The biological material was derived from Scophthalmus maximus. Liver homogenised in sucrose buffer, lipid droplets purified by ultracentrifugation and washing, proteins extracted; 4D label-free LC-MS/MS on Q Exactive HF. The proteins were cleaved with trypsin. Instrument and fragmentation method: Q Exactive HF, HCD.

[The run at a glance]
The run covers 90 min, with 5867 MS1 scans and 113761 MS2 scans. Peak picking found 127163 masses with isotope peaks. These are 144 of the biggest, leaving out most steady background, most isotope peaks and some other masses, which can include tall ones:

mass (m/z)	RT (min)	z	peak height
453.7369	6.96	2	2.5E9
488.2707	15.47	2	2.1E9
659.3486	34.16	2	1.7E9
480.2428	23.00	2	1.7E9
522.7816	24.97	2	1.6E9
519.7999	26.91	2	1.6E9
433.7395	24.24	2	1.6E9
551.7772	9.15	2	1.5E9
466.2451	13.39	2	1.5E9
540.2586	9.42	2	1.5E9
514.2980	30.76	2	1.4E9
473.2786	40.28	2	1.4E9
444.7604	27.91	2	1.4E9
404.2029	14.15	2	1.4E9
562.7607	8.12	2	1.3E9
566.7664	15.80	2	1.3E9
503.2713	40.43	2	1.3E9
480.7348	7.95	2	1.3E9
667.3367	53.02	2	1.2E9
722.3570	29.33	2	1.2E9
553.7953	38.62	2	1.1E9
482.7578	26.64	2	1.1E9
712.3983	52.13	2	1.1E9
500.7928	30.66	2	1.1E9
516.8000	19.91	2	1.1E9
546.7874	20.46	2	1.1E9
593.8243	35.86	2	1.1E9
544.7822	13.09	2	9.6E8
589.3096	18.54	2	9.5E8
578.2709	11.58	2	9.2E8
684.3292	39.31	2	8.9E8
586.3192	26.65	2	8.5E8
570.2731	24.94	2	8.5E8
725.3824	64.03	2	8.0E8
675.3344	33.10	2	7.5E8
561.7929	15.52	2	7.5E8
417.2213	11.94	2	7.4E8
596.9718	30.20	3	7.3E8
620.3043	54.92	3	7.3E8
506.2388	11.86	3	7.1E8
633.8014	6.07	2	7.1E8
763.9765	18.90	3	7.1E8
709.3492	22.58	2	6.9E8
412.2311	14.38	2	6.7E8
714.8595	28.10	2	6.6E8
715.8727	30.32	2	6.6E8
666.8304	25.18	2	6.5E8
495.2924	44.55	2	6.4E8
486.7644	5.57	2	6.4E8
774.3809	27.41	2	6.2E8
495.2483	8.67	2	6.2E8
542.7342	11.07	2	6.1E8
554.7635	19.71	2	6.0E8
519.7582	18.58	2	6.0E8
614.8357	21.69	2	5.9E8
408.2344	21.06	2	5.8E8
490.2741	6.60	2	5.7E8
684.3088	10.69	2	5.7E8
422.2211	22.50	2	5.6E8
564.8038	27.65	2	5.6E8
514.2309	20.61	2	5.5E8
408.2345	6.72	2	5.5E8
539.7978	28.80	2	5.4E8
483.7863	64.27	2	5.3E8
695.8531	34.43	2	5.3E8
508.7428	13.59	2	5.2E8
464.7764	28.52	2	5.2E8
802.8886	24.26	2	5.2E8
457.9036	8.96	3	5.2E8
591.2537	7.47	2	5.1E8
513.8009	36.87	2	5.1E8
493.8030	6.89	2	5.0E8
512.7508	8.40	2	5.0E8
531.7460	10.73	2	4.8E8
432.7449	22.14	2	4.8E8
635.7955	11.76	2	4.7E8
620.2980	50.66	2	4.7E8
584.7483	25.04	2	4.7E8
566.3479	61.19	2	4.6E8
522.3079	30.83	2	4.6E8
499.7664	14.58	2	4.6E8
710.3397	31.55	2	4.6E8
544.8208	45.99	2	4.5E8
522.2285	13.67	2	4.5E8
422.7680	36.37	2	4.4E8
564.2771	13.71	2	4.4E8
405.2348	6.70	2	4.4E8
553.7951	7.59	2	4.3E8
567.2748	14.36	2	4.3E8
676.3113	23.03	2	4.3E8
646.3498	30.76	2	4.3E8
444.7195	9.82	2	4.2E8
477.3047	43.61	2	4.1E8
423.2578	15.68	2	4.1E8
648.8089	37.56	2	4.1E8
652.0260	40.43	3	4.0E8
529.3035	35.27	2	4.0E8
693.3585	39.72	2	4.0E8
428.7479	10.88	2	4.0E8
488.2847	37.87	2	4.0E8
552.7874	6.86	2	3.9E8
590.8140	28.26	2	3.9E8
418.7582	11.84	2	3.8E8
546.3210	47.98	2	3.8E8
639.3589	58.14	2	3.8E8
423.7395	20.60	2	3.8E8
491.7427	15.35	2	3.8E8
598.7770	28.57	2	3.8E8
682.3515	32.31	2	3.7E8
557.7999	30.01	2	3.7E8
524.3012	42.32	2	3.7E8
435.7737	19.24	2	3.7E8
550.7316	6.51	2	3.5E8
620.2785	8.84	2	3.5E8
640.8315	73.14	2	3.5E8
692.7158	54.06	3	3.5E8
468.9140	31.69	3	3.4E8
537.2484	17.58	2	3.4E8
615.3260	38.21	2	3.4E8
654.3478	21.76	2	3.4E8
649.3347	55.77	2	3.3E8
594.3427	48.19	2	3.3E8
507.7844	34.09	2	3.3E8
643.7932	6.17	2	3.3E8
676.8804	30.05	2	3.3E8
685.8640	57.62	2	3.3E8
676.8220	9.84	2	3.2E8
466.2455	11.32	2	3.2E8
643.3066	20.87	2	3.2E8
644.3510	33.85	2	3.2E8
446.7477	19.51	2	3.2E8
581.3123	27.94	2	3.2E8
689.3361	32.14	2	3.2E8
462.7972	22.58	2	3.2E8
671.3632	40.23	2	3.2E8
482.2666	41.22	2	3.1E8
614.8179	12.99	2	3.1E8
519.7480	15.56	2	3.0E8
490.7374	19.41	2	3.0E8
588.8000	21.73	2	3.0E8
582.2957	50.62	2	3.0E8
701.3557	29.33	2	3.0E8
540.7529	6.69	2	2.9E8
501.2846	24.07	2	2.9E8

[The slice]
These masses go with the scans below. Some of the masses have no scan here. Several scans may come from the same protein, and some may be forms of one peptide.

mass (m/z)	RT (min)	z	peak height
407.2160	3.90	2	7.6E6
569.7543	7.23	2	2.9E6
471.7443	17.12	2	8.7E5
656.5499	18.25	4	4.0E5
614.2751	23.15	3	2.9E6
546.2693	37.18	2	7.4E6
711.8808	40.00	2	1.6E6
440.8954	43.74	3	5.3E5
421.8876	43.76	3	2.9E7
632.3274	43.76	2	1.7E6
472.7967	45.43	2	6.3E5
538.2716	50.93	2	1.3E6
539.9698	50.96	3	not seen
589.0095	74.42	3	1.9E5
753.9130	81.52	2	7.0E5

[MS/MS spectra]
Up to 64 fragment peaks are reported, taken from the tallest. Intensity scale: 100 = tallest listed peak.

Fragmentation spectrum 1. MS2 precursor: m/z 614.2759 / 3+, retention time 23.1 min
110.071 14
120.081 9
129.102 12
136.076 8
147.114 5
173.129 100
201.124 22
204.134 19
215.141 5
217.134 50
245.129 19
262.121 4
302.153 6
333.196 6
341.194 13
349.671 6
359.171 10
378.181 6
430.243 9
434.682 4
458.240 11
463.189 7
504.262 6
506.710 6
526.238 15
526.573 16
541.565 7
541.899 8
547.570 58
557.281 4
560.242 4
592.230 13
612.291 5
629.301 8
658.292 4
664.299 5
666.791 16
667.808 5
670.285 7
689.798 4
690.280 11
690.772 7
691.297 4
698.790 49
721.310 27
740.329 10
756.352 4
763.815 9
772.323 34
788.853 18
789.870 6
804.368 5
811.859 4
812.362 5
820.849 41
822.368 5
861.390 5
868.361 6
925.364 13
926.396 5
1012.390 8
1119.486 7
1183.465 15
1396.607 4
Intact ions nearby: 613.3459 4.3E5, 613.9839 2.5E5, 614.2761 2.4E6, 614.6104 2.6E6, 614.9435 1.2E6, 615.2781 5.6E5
Potential peptides:
* SLPFGGVGNSGM[Oxidation]GC[Carbamidomethyl]YHGK | 0.99
Ions assigned: 147.11 = y1, 204.13 = y2, 341.19 = y3, 504.26 = y4, 664.30 = y5, 721.31 = y6, 868.36 = y7, 434.68 = y7 2+, 925.36 = y8, 463.19 = y8 2+, 1012.39 = y9, 506.71 = y9 2+, 1183.47 = y11, 592.23 = y11 2+, 670.29 = y13 2+, 698.79 = y14 2+, 772.32 = y15 2+, 820.85 = y16 2+, 547.57 = y16 3+, 201.12 = b2, 129.10 = y1-H2O, 666.79 = y14-CH4SO 2+, 689.80 = y14-H2O 2+, 690.28 = y14-NH3 2+, 740.33 = y15-CH4SO 2+, 763.82 = y15-NH3 2+, 788.85 = y16-CH4SO 2+, 811.86 = y16-H2O 2+, 173.13 = a2, 217.13 = int. PF-CO, 245.13 = int. PF, 262.12 = int. FGG, 302.15 = int. PFG, 359.17 = int. PFGG, 458.24 = int. PFGGV, 110.07 = imm H, 120.08 = imm F, 136.08 = imm Y, 812.36 = y16-H2O 2+ iso1

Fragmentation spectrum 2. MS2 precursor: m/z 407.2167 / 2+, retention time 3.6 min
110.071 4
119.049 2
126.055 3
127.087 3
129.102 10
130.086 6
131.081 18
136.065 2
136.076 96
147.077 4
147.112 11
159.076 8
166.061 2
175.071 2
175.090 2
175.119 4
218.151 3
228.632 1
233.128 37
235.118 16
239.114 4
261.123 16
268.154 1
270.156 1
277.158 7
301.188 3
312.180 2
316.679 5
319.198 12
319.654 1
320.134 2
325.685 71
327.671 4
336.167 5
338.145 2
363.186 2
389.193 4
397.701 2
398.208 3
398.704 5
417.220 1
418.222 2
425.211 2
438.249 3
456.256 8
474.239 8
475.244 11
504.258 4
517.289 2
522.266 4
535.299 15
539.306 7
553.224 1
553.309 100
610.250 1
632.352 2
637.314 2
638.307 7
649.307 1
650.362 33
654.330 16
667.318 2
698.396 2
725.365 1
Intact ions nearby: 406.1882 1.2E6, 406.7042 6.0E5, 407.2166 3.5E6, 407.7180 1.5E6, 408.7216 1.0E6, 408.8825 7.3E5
Potential peptides:
* YPPHTAK | 0.99
Ions assigned: 147.11 = y1, 218.15 = y2, 319.20 = y3, 456.26 = y4, 228.63 = y4 2+, 553.31 = y5, 277.16 = y5 2+, 650.36 = y6, 325.69 = y6 2+, 261.12 = b2, 667.32 = b6, 129.10 = y1-H2O, 130.09 = y1-NH3, 301.19 = y3-H2O, 438.25 = y4-H2O, 535.30 = y5-H2O, 268.15 = y5-H2O 2+, 632.35 = y6-H2O, 316.68 = y6-H2O 2+, 239.11 = b4-H2O 2+, 649.31 = b6-H2O, 233.13 = a2, 398.21 = precursor-H2O 2+, 398.70 = precursor-NH3 2+, 235.12 = int. PH, 336.17 = int. PHT, 504.26 = int. PPHTA, 110.07 = imm H, 136.08 = imm Y

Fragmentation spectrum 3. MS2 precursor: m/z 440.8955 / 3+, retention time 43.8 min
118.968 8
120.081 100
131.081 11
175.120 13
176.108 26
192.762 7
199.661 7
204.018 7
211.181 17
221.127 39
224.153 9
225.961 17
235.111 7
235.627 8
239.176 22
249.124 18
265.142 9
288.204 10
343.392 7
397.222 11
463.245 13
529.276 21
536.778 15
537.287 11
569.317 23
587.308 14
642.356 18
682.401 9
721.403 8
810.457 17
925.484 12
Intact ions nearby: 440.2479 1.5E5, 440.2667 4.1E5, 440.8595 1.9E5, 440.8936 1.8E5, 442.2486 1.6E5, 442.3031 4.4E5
Potential peptides:
* FTFDQLSH[Carbamidomethyl]LR | 0.75
Ions assigned: 175.12 = y1, 288.20 = y2, 569.32 = y4, 682.40 = y5, 810.46 = y6, 925.48 = y7, 463.25 = y7 2+, 536.78 = y8 2+, 587.31 = y9 2+, 249.12 = b2, 397.22 = y6-NH3 2+, 221.13 = a2, 120.08 = imm F

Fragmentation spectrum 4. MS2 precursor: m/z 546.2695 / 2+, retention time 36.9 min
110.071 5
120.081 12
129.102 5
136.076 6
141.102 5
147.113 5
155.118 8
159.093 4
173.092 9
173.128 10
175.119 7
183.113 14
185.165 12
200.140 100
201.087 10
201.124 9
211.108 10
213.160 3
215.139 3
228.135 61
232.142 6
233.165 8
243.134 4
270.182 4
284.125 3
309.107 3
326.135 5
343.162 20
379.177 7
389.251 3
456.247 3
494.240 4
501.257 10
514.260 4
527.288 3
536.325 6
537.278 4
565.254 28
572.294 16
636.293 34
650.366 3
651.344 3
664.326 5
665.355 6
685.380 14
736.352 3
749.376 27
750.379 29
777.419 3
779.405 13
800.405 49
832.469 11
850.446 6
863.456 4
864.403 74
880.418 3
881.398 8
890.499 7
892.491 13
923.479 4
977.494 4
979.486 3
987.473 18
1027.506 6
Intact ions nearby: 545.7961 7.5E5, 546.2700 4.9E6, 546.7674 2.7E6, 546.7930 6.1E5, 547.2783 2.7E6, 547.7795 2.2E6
Potential peptides:
* NLDLAWM[Oxidation]GR | 0.99
Ions assigned: 175.12 = y1, 232.14 = y2, 379.18 = y3, 565.25 = y4, 636.29 = y5, 749.38 = y6, 864.40 = y7, 977.49 = y8, 228.14 = b2, 343.16 = b3, 456.25 = b4, 527.29 = b5, 501.26 = y4-CH4SO, 572.29 = y5-CH4SO, 685.38 = y6-CH4SO, 800.41 = y7-CH4SO, 211.11 = b2-NH3, 326.14 = b3-NH3, 200.14 = a2, 159.09 = imm W

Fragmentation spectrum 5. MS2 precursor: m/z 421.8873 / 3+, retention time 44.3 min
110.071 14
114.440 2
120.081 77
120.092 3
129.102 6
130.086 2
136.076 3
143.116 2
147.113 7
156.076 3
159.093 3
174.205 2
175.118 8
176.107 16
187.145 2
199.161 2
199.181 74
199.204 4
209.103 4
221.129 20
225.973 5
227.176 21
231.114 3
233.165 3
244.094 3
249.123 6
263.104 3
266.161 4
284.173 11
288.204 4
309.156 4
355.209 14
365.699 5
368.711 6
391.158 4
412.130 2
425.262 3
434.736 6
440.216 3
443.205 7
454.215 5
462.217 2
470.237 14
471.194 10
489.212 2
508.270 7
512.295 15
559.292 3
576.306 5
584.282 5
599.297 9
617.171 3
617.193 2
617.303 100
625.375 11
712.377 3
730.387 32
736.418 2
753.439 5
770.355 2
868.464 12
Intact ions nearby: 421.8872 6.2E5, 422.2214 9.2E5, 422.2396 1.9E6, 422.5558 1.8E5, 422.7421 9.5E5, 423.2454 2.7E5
Potential peptides:
* FTFDQLSHLR | 0.99
Ions assigned: 175.12 = y1, 288.20 = y2, 425.26 = y3, 512.30 = y4, 625.38 = y5, 753.44 = y6, 868.46 = y7, 434.74 = y7 2+, 508.27 = y8 2+, 249.12 = b2, 736.42 = y6-NH3, 368.71 = y6-NH3 2+, 231.11 = b2-H2O, 221.13 = a2, 110.07 = imm H, 120.08 = imm F

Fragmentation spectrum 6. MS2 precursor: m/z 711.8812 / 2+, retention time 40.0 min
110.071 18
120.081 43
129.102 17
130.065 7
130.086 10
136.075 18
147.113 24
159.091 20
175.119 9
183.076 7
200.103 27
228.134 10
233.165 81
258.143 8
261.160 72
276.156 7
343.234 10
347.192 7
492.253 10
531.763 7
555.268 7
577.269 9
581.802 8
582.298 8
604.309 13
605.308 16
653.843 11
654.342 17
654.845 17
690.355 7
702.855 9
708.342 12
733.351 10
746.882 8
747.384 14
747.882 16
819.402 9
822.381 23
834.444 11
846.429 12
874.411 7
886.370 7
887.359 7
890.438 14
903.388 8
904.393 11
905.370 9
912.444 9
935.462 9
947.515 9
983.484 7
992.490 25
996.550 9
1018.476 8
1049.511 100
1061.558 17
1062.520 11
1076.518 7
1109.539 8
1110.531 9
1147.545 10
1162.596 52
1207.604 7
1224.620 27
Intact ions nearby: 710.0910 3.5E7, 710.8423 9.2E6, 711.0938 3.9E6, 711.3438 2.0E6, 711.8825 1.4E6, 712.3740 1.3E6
Potential peptides:
* LFIGGLNTETTEK | 0.99
Ions assigned: 147.11 = y1, 276.16 = y2, 708.34 = y6, 822.38 = y7, 935.46 = y8, 992.49 = y9, 1049.51 = y10, 1162.60 = y11, 581.80 = y11 2+, 261.16 = b2, 129.10 = y1-H2O, 130.09 = y1-NH3, 258.14 = y2-H2O, 233.17 = a2, 228.13 = int. LN, 120.08 = imm F

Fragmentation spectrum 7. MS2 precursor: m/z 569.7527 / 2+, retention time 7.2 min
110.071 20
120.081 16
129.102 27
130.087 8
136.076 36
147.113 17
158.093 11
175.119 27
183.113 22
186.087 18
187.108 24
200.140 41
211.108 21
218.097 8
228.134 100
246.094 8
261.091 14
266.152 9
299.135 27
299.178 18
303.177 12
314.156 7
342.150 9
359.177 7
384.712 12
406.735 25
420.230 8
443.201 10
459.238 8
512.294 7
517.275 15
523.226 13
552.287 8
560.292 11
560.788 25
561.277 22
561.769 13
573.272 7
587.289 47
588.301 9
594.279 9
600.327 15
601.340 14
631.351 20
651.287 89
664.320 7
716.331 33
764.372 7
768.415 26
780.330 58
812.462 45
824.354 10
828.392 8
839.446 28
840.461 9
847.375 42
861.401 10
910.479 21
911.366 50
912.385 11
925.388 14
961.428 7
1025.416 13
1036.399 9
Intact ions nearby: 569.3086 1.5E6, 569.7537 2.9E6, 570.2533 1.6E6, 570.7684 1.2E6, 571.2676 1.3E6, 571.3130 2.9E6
Potential peptides:
* LNMEGANSM[Oxidation]R | 0.99
Ions assigned: 175.12 = y1, 523.23 = y4, 651.29 = y6, 780.33 = y7, 911.37 = y8, 1025.42 = y9, 228.13 = b2, 359.18 = b3, 158.09 = y1-NH3, 587.29 = y6-CH4SO, 716.33 = y7-CH4SO, 847.38 = y8-CH4SO, 211.11 = b2-NH3, 342.15 = b3-NH3, 200.14 = a2

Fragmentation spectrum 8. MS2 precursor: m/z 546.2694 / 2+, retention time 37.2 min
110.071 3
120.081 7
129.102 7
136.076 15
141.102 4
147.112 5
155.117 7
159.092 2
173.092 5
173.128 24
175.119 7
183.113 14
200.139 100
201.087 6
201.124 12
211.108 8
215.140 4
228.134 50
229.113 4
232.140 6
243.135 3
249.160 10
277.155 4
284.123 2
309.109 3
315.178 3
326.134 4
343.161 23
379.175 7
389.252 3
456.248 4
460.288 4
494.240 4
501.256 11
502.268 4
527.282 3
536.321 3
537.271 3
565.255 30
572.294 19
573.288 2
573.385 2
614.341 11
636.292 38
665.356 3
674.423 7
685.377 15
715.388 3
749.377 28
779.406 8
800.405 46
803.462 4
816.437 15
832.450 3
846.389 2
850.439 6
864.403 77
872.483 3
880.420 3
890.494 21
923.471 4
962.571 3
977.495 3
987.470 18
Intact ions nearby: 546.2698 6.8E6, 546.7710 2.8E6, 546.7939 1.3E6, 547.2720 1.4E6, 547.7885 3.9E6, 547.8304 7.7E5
The same precursor as scan 4 and at about the same time. The peaks in common include that scan's y1, y2, y3, y4, y5, y6, y7 and y8.
Potential peptides:
* NLDLAWM[Oxidation]GR | 0.99
Ions assigned: 175.12 = y1, 232.14 = y2, 379.18 = y3, 565.26 = y4, 636.29 = y5, 749.38 = y6, 864.40 = y7, 977.50 = y8, 228.13 = b2, 343.16 = b3, 456.25 = b4, 527.28 = b5, 315.18 = y3-CH4SO, 501.26 = y4-CH4SO, 572.29 = y5-CH4SO, 685.38 = y6-CH4SO, 800.41 = y7-CH4SO, 846.39 = y7-H2O, 211.11 = b2-NH3, 326.13 = b3-NH3, 200.14 = a2, 159.09 = imm W
Likely interfering peptide: SLSETLATLR (2+), giving 201.12 = b2, 389.25 = y3, 460.29 = y4, 674.42 = y6, 803.46 = y7, 890.49 = y8

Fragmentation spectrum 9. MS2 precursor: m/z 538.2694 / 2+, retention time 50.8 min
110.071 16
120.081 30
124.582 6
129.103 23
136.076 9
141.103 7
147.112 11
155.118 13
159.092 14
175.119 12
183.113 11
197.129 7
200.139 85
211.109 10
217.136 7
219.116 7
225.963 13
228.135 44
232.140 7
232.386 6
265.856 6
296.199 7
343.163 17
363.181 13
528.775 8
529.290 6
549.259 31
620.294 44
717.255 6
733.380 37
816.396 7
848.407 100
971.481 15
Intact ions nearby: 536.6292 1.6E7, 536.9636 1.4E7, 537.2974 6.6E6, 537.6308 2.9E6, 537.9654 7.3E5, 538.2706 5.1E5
Relative to scan 8, this peptide measures about 16.00 Da lighter. The peaks in common include that scan's b2, b3, y1 and y2. Moved by the same mass: that scan's y3 to 363.18, y4 to 549.26, y5 to 620.29, y6 to 733.38, y7 to 848.41.
Potential peptides:
* NLDLAWMGR | 0.99
Ions assigned: 175.12 = y1, 232.14 = y2, 363.18 = y3, 549.26 = y4, 620.29 = y5, 733.38 = y6, 848.41 = y7, 228.14 = b2, 343.16 = b3, 211.11 = b2-NH3, 200.14 = a2, 159.09 = imm W

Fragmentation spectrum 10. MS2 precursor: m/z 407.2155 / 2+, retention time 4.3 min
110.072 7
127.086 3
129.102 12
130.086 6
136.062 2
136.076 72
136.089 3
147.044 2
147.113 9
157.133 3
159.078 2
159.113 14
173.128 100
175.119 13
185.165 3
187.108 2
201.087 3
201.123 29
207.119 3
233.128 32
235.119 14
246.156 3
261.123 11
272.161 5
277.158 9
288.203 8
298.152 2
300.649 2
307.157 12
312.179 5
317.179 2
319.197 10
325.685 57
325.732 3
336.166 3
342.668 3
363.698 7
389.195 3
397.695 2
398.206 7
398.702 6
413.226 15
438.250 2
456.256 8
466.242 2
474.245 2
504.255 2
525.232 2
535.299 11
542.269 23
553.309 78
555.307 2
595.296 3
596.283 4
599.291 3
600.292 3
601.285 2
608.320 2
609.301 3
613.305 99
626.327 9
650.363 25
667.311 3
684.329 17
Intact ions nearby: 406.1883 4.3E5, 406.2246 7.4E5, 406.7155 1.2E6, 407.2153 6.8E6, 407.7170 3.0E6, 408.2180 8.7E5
Same precursor as scan 2. The peaks in common include scan 2's b2, y1, y3, y4, y5, y5 2+, y6 and y6 2+.
Potential peptides:
* YPPHTAK | 0.99
Ions assigned: 147.11 = y1, 319.20 = y3, 456.26 = y4, 553.31 = y5, 277.16 = y5 2+, 650.36 = y6, 325.69 = y6 2+, 261.12 = b2, 596.28 = b5, 129.10 = y1-H2O, 130.09 = y1-NH3, 201.12 = y2-NH3, 438.25 = y4-H2O, 535.30 = y5-H2O, 233.13 = a2, 398.70 = precursor-NH3 2+, 235.12 = int. PH, 336.17 = int. PHT, 504.26 = int. PPHTA, 110.07 = imm H, 136.08 = imm Y

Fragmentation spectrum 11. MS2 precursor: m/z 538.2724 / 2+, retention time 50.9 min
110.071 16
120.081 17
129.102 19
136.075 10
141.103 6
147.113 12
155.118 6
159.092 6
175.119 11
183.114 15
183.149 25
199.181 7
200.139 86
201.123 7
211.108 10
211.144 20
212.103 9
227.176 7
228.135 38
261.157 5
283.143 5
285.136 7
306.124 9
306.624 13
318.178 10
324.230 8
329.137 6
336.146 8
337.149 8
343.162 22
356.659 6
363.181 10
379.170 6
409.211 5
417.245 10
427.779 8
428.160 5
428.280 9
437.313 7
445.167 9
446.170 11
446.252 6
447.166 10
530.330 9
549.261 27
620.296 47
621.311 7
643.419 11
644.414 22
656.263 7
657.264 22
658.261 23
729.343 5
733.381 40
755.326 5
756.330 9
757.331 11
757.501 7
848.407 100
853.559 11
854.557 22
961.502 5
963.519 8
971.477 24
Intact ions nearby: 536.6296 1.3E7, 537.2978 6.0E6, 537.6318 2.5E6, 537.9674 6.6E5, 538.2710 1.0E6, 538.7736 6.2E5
The same precursor as scan 9 and at about the same time. The peaks in common include scan 9's b2, b3, y1, y3, y4, y5, y6 and y7.
Potential peptides:
* NLDLAWMGR | 0.99
Ions assigned: 175.12 = y1, 363.18 = y3, 549.26 = y4, 620.30 = y5, 733.38 = y6, 848.41 = y7, 961.50 = y8, 228.14 = b2, 343.16 = b3, 211.11 = b2-NH3, 200.14 = a2, 159.09 = imm W

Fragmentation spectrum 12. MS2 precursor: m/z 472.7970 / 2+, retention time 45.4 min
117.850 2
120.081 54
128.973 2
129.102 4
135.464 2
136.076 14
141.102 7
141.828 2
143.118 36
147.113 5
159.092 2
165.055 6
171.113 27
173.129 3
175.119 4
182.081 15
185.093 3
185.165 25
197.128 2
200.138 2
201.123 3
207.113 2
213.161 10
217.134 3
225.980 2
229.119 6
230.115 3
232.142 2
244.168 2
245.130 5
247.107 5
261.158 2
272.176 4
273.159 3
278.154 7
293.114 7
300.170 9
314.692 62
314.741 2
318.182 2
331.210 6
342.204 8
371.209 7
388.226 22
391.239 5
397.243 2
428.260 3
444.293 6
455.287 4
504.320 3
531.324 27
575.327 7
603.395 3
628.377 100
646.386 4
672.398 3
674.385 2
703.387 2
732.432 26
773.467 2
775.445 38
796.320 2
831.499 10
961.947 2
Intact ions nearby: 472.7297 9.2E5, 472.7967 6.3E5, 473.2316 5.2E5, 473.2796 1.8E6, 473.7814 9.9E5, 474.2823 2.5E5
Potential peptides:
* VLEVLLMK | 0.45
* IVEVILMK | 0.40
The evidence is split between these peptides.
Ions assigned (top candidate): 147.11 = y1, 278.15 = y2, 391.24 = y3, 504.32 = y4, 603.40 = y5, 732.43 = y6, 213.16 = b2, 342.20 = b3, 129.10 = y1-H2O, 185.17 = a2

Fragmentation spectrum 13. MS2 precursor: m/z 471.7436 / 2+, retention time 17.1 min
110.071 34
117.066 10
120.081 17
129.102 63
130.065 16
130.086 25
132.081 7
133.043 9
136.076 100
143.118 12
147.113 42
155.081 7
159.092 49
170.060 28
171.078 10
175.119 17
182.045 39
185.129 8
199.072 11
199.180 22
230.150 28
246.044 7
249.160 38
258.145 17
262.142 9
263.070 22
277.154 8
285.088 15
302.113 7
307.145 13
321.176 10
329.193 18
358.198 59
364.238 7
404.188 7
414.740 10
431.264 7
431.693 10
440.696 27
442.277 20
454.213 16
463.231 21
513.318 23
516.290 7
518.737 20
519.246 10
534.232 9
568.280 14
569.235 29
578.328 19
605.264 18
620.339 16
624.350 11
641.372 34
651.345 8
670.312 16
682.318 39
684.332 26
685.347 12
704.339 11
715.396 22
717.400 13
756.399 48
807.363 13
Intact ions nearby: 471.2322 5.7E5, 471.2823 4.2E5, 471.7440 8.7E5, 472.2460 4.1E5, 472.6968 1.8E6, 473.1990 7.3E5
Potential peptides:
* WDQALGPR | 0.99
Ions assigned: 175.12 = y1, 329.19 = y3, 442.28 = y4, 513.32 = y5, 641.37 = y6, 756.40 = y7, 302.11 = b2, 624.35 = y6-NH3, 463.23 = precursor-NH3 2+, 159.09 = imm W

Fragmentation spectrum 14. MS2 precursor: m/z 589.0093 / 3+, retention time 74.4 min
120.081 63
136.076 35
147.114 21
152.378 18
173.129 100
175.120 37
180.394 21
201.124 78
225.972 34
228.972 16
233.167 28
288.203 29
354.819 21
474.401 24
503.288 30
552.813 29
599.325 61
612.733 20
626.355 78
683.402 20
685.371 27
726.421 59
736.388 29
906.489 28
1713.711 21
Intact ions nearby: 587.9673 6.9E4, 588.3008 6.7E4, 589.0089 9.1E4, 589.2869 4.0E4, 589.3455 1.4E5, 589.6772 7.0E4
Potential peptides:
* SLLSIFVVGLHPGGAAAR | 0.99
Ions assigned: 175.12 = y1, 599.33 = y7, 736.39 = y8, 906.49 = y10, 503.29 = y11 2+, 552.81 = y12 2+, 626.36 = y13 2+, 726.42 = y15 2+, 201.12 = b2, 173.13 = a2, 120.08 = imm F

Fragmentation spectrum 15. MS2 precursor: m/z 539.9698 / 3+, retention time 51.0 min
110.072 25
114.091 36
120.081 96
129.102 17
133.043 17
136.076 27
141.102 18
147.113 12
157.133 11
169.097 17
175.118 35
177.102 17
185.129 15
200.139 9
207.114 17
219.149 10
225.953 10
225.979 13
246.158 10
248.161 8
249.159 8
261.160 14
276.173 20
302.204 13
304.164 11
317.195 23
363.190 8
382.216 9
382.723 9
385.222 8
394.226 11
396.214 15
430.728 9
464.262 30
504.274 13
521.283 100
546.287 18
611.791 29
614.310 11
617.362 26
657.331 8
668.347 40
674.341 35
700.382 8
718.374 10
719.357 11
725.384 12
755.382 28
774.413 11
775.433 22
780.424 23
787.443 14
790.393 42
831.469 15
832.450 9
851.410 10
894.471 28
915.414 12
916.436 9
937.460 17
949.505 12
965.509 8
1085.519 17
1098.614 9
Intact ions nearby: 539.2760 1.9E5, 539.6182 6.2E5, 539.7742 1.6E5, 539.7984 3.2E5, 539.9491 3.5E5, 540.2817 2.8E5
Potential peptides:
* LDKYPTLLQELER | 0.90
Ions assigned: 175.12 = y1, 304.16 = y2, 546.29 = y4, 674.34 = y5, 787.44 = y6, 394.23 = y6 2+, 1098.61 = y9, 718.37 = b6, 831.47 = b7, 657.33 = y5-NH3, 464.26 = b8-NH3 2+, 136.08 = imm Y
Likely interfering peptide: APILHGLC[Carbamidomethyl]SFGFAAR (3+), giving 169.10 = b2, 246.16 = y2, 317.20 = y3, 521.28 = y5, 668.35 = y6, 755.38 = y7, 915.41 = y8, 1085.52 = y10

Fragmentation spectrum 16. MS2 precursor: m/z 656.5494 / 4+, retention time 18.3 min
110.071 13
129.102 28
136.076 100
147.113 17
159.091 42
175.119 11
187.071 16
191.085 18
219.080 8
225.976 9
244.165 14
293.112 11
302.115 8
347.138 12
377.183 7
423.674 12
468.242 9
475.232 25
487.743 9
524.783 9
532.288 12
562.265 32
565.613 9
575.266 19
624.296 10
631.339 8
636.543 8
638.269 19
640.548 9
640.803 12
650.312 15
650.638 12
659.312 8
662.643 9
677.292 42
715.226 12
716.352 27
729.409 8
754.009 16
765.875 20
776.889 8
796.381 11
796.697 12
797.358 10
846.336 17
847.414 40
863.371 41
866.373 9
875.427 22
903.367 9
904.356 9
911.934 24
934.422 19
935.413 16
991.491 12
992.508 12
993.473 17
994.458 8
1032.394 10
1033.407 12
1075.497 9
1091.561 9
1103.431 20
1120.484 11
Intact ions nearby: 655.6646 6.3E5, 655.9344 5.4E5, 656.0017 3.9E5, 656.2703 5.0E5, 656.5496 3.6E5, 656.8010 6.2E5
Potential peptides:
* M[Oxidation]AQQYYEYVNYKEEHVQEQK | 0.99
Ions assigned: 147.11 = y1, 631.34 = y5, 659.31 = y10 2+, 716.35 = y11 2+, 765.88 = y12 2+, 847.41 = y13 2+, 911.93 = y14 2+, 993.47 = y15 2+, 662.64 = y15 3+, 219.08 = b2, 347.14 = b3, 638.27 = b5, 129.10 = y1-H2O, 650.31 = y10-H2O 2+, 866.37 = b7-CH4SO, 191.09 = a2, 640.55 = precursor-CH4SO 4+, 377.18 = int. YVN, 110.07 = imm H, 136.08 = imm Y, 640.80 = precursor-CH4SO 4+ iso1

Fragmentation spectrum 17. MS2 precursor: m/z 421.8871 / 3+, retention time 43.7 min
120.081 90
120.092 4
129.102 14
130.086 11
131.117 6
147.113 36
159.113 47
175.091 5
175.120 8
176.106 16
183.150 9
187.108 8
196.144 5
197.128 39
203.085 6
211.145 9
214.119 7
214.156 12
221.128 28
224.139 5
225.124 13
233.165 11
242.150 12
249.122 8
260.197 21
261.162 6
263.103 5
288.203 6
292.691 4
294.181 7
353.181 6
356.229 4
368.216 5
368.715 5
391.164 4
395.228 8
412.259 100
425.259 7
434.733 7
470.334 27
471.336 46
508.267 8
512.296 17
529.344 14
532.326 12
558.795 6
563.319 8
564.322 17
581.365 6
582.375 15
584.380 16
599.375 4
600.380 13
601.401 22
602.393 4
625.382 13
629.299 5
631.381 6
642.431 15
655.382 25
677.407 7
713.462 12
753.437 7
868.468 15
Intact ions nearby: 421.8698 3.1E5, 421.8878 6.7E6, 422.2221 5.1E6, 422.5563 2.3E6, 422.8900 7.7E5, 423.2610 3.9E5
Same precursor as scan 5. Recurring here: that scan's y2, y3, y4, y5, y6, y7, y7 2+ and y8 2+.
Potential peptides:
* FTFDQLSHLR | 0.99
Ions assigned: 175.12 = y1, 288.20 = y2, 425.26 = y3, 512.30 = y4, 625.38 = y5, 753.44 = y6, 868.47 = y7, 434.73 = y7 2+, 508.27 = y8 2+, 558.80 = y9 2+, 249.12 = b2, 368.22 = y6-H2O 2+, 368.72 = y6-NH3 2+, 221.13 = a2, 391.16 = int. FDQ, 120.08 = imm F

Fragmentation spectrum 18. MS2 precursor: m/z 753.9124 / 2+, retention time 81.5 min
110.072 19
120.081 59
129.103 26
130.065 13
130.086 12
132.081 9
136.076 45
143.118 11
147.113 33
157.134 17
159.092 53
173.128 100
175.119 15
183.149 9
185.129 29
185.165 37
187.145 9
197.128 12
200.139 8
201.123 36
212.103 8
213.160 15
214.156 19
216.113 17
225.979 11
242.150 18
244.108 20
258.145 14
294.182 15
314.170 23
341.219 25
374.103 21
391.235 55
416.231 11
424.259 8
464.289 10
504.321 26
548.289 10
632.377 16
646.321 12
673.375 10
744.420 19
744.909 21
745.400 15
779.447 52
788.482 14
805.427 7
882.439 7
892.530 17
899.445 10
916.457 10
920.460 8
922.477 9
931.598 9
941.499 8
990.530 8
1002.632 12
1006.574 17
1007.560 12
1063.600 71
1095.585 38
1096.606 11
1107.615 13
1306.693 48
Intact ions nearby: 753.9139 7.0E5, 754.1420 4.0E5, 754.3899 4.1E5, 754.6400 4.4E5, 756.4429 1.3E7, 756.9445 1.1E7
Potential peptides:
* SIGWGNIFQLPFK | 0.99
Ions assigned: 147.11 = y1, 294.18 = y2, 391.24 = y3, 504.32 = y4, 632.38 = y5, 779.45 = y6, 892.53 = y7, 1006.57 = y8, 1063.60 = y9, 1306.69 = y11, 201.12 = b2, 258.15 = b3, 129.10 = y1-H2O, 130.09 = y1-NH3, 173.13 = a2, 744.91 = precursor-H2O 2+, 745.40 = precursor-NH3 2+, 214.16 = int. QL-CO, 216.11 = int. GW-CO, 242.15 = int. QL, 244.11 = int. GW, 120.08 = imm F, 159.09 = imm W

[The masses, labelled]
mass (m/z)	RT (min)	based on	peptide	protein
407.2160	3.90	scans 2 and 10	YPPHTAK	Aldehyde dehydrogenase family 3 member A2 (A0A6A4STS7)
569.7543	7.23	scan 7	LNMEGANSM[Oxidation]R	Aldehyde dehydrogenase family 3 member A2 (A0A6A4STS7)
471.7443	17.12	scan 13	WDQALGPR	PATJ (A0A8K1PTZ2)
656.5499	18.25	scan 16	M[Oxidation]AQQYYEYVNYKEEHVQEQK	unc93b1
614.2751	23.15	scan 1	SLPFGGVGNSGM[Oxidation]GC[Carbamidomethyl]YHGK	Aldehyde dehydrogenase family 3 member A2 (A0A6A4STS7)
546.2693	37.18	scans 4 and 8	NLDLAWM[Oxidation]GR	Aldehyde dehydrogenase family 3 member A2 (A0A6A4STS7)
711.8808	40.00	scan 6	LFIGGLNTETTEK	Putative rho guanine nucleotide exchange factor 6 (A0A2U9C720)
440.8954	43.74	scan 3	FTFDQLSH[Carbamidomethyl]LR (uncertain)	Aldehyde dehydrogenase family 3 member A2 (A0A6A4STS7), if the peptide is right
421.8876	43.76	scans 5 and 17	FTFDQLSHLR	Aldehyde dehydrogenase family 3 member A2 (A0A6A4STS7)
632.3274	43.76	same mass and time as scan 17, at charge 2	FTFDQLSHLR	Aldehyde dehydrogenase family 3 member A2 (A0A6A4STS7)
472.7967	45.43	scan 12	VLEVLLMK (only a guess)	-
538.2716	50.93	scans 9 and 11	NLDLAWMGR	Aldehyde dehydrogenase family 3 member A2 (A0A6A4STS7)
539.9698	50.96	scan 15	LDKYPTLLQELER	Putative rho guanine nucleotide exchange factor 6 (A0A2U9C720)
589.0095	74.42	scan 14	SLLSIFVVGLHPGGAAAR	PATJ (A0A8K1PTZ2)
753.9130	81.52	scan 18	SIGWGNIFQLPFK	unc93b1

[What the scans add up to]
- Scans 1, 2, 4, 5, 7, 8, 9, 10, 11 and 17: 5 peptides of Aldehyde dehydrogenase family 3 member A2 (F2P81_009120, A0A6A4STS7). These scans cover residues 399-426, 433-449 and 461-469 of its 797 residues. Scan 3 may belong here too.
- Scans 6 and 15: 2 peptides of Putative rho guanine nucleotide exchange factor 6 (SMAX5B_009353, A0A2U9C720). These scans cover residues 10-22 and 637-649 of its 1036 residues.
- Scans 13 and 14: 2 peptides of PATJ (A0A8K1PTZ2). These scans cover residues 522-529 and 1206-1223 of its 1879 residues.
- Scans 16 and 18: 2 peptides of Unc-93 homolog B1, TLR signaling regulator (unc93b1, A0A8D3DMM1). These scans cover residues 192-211 and 326-338 of its 677 residues.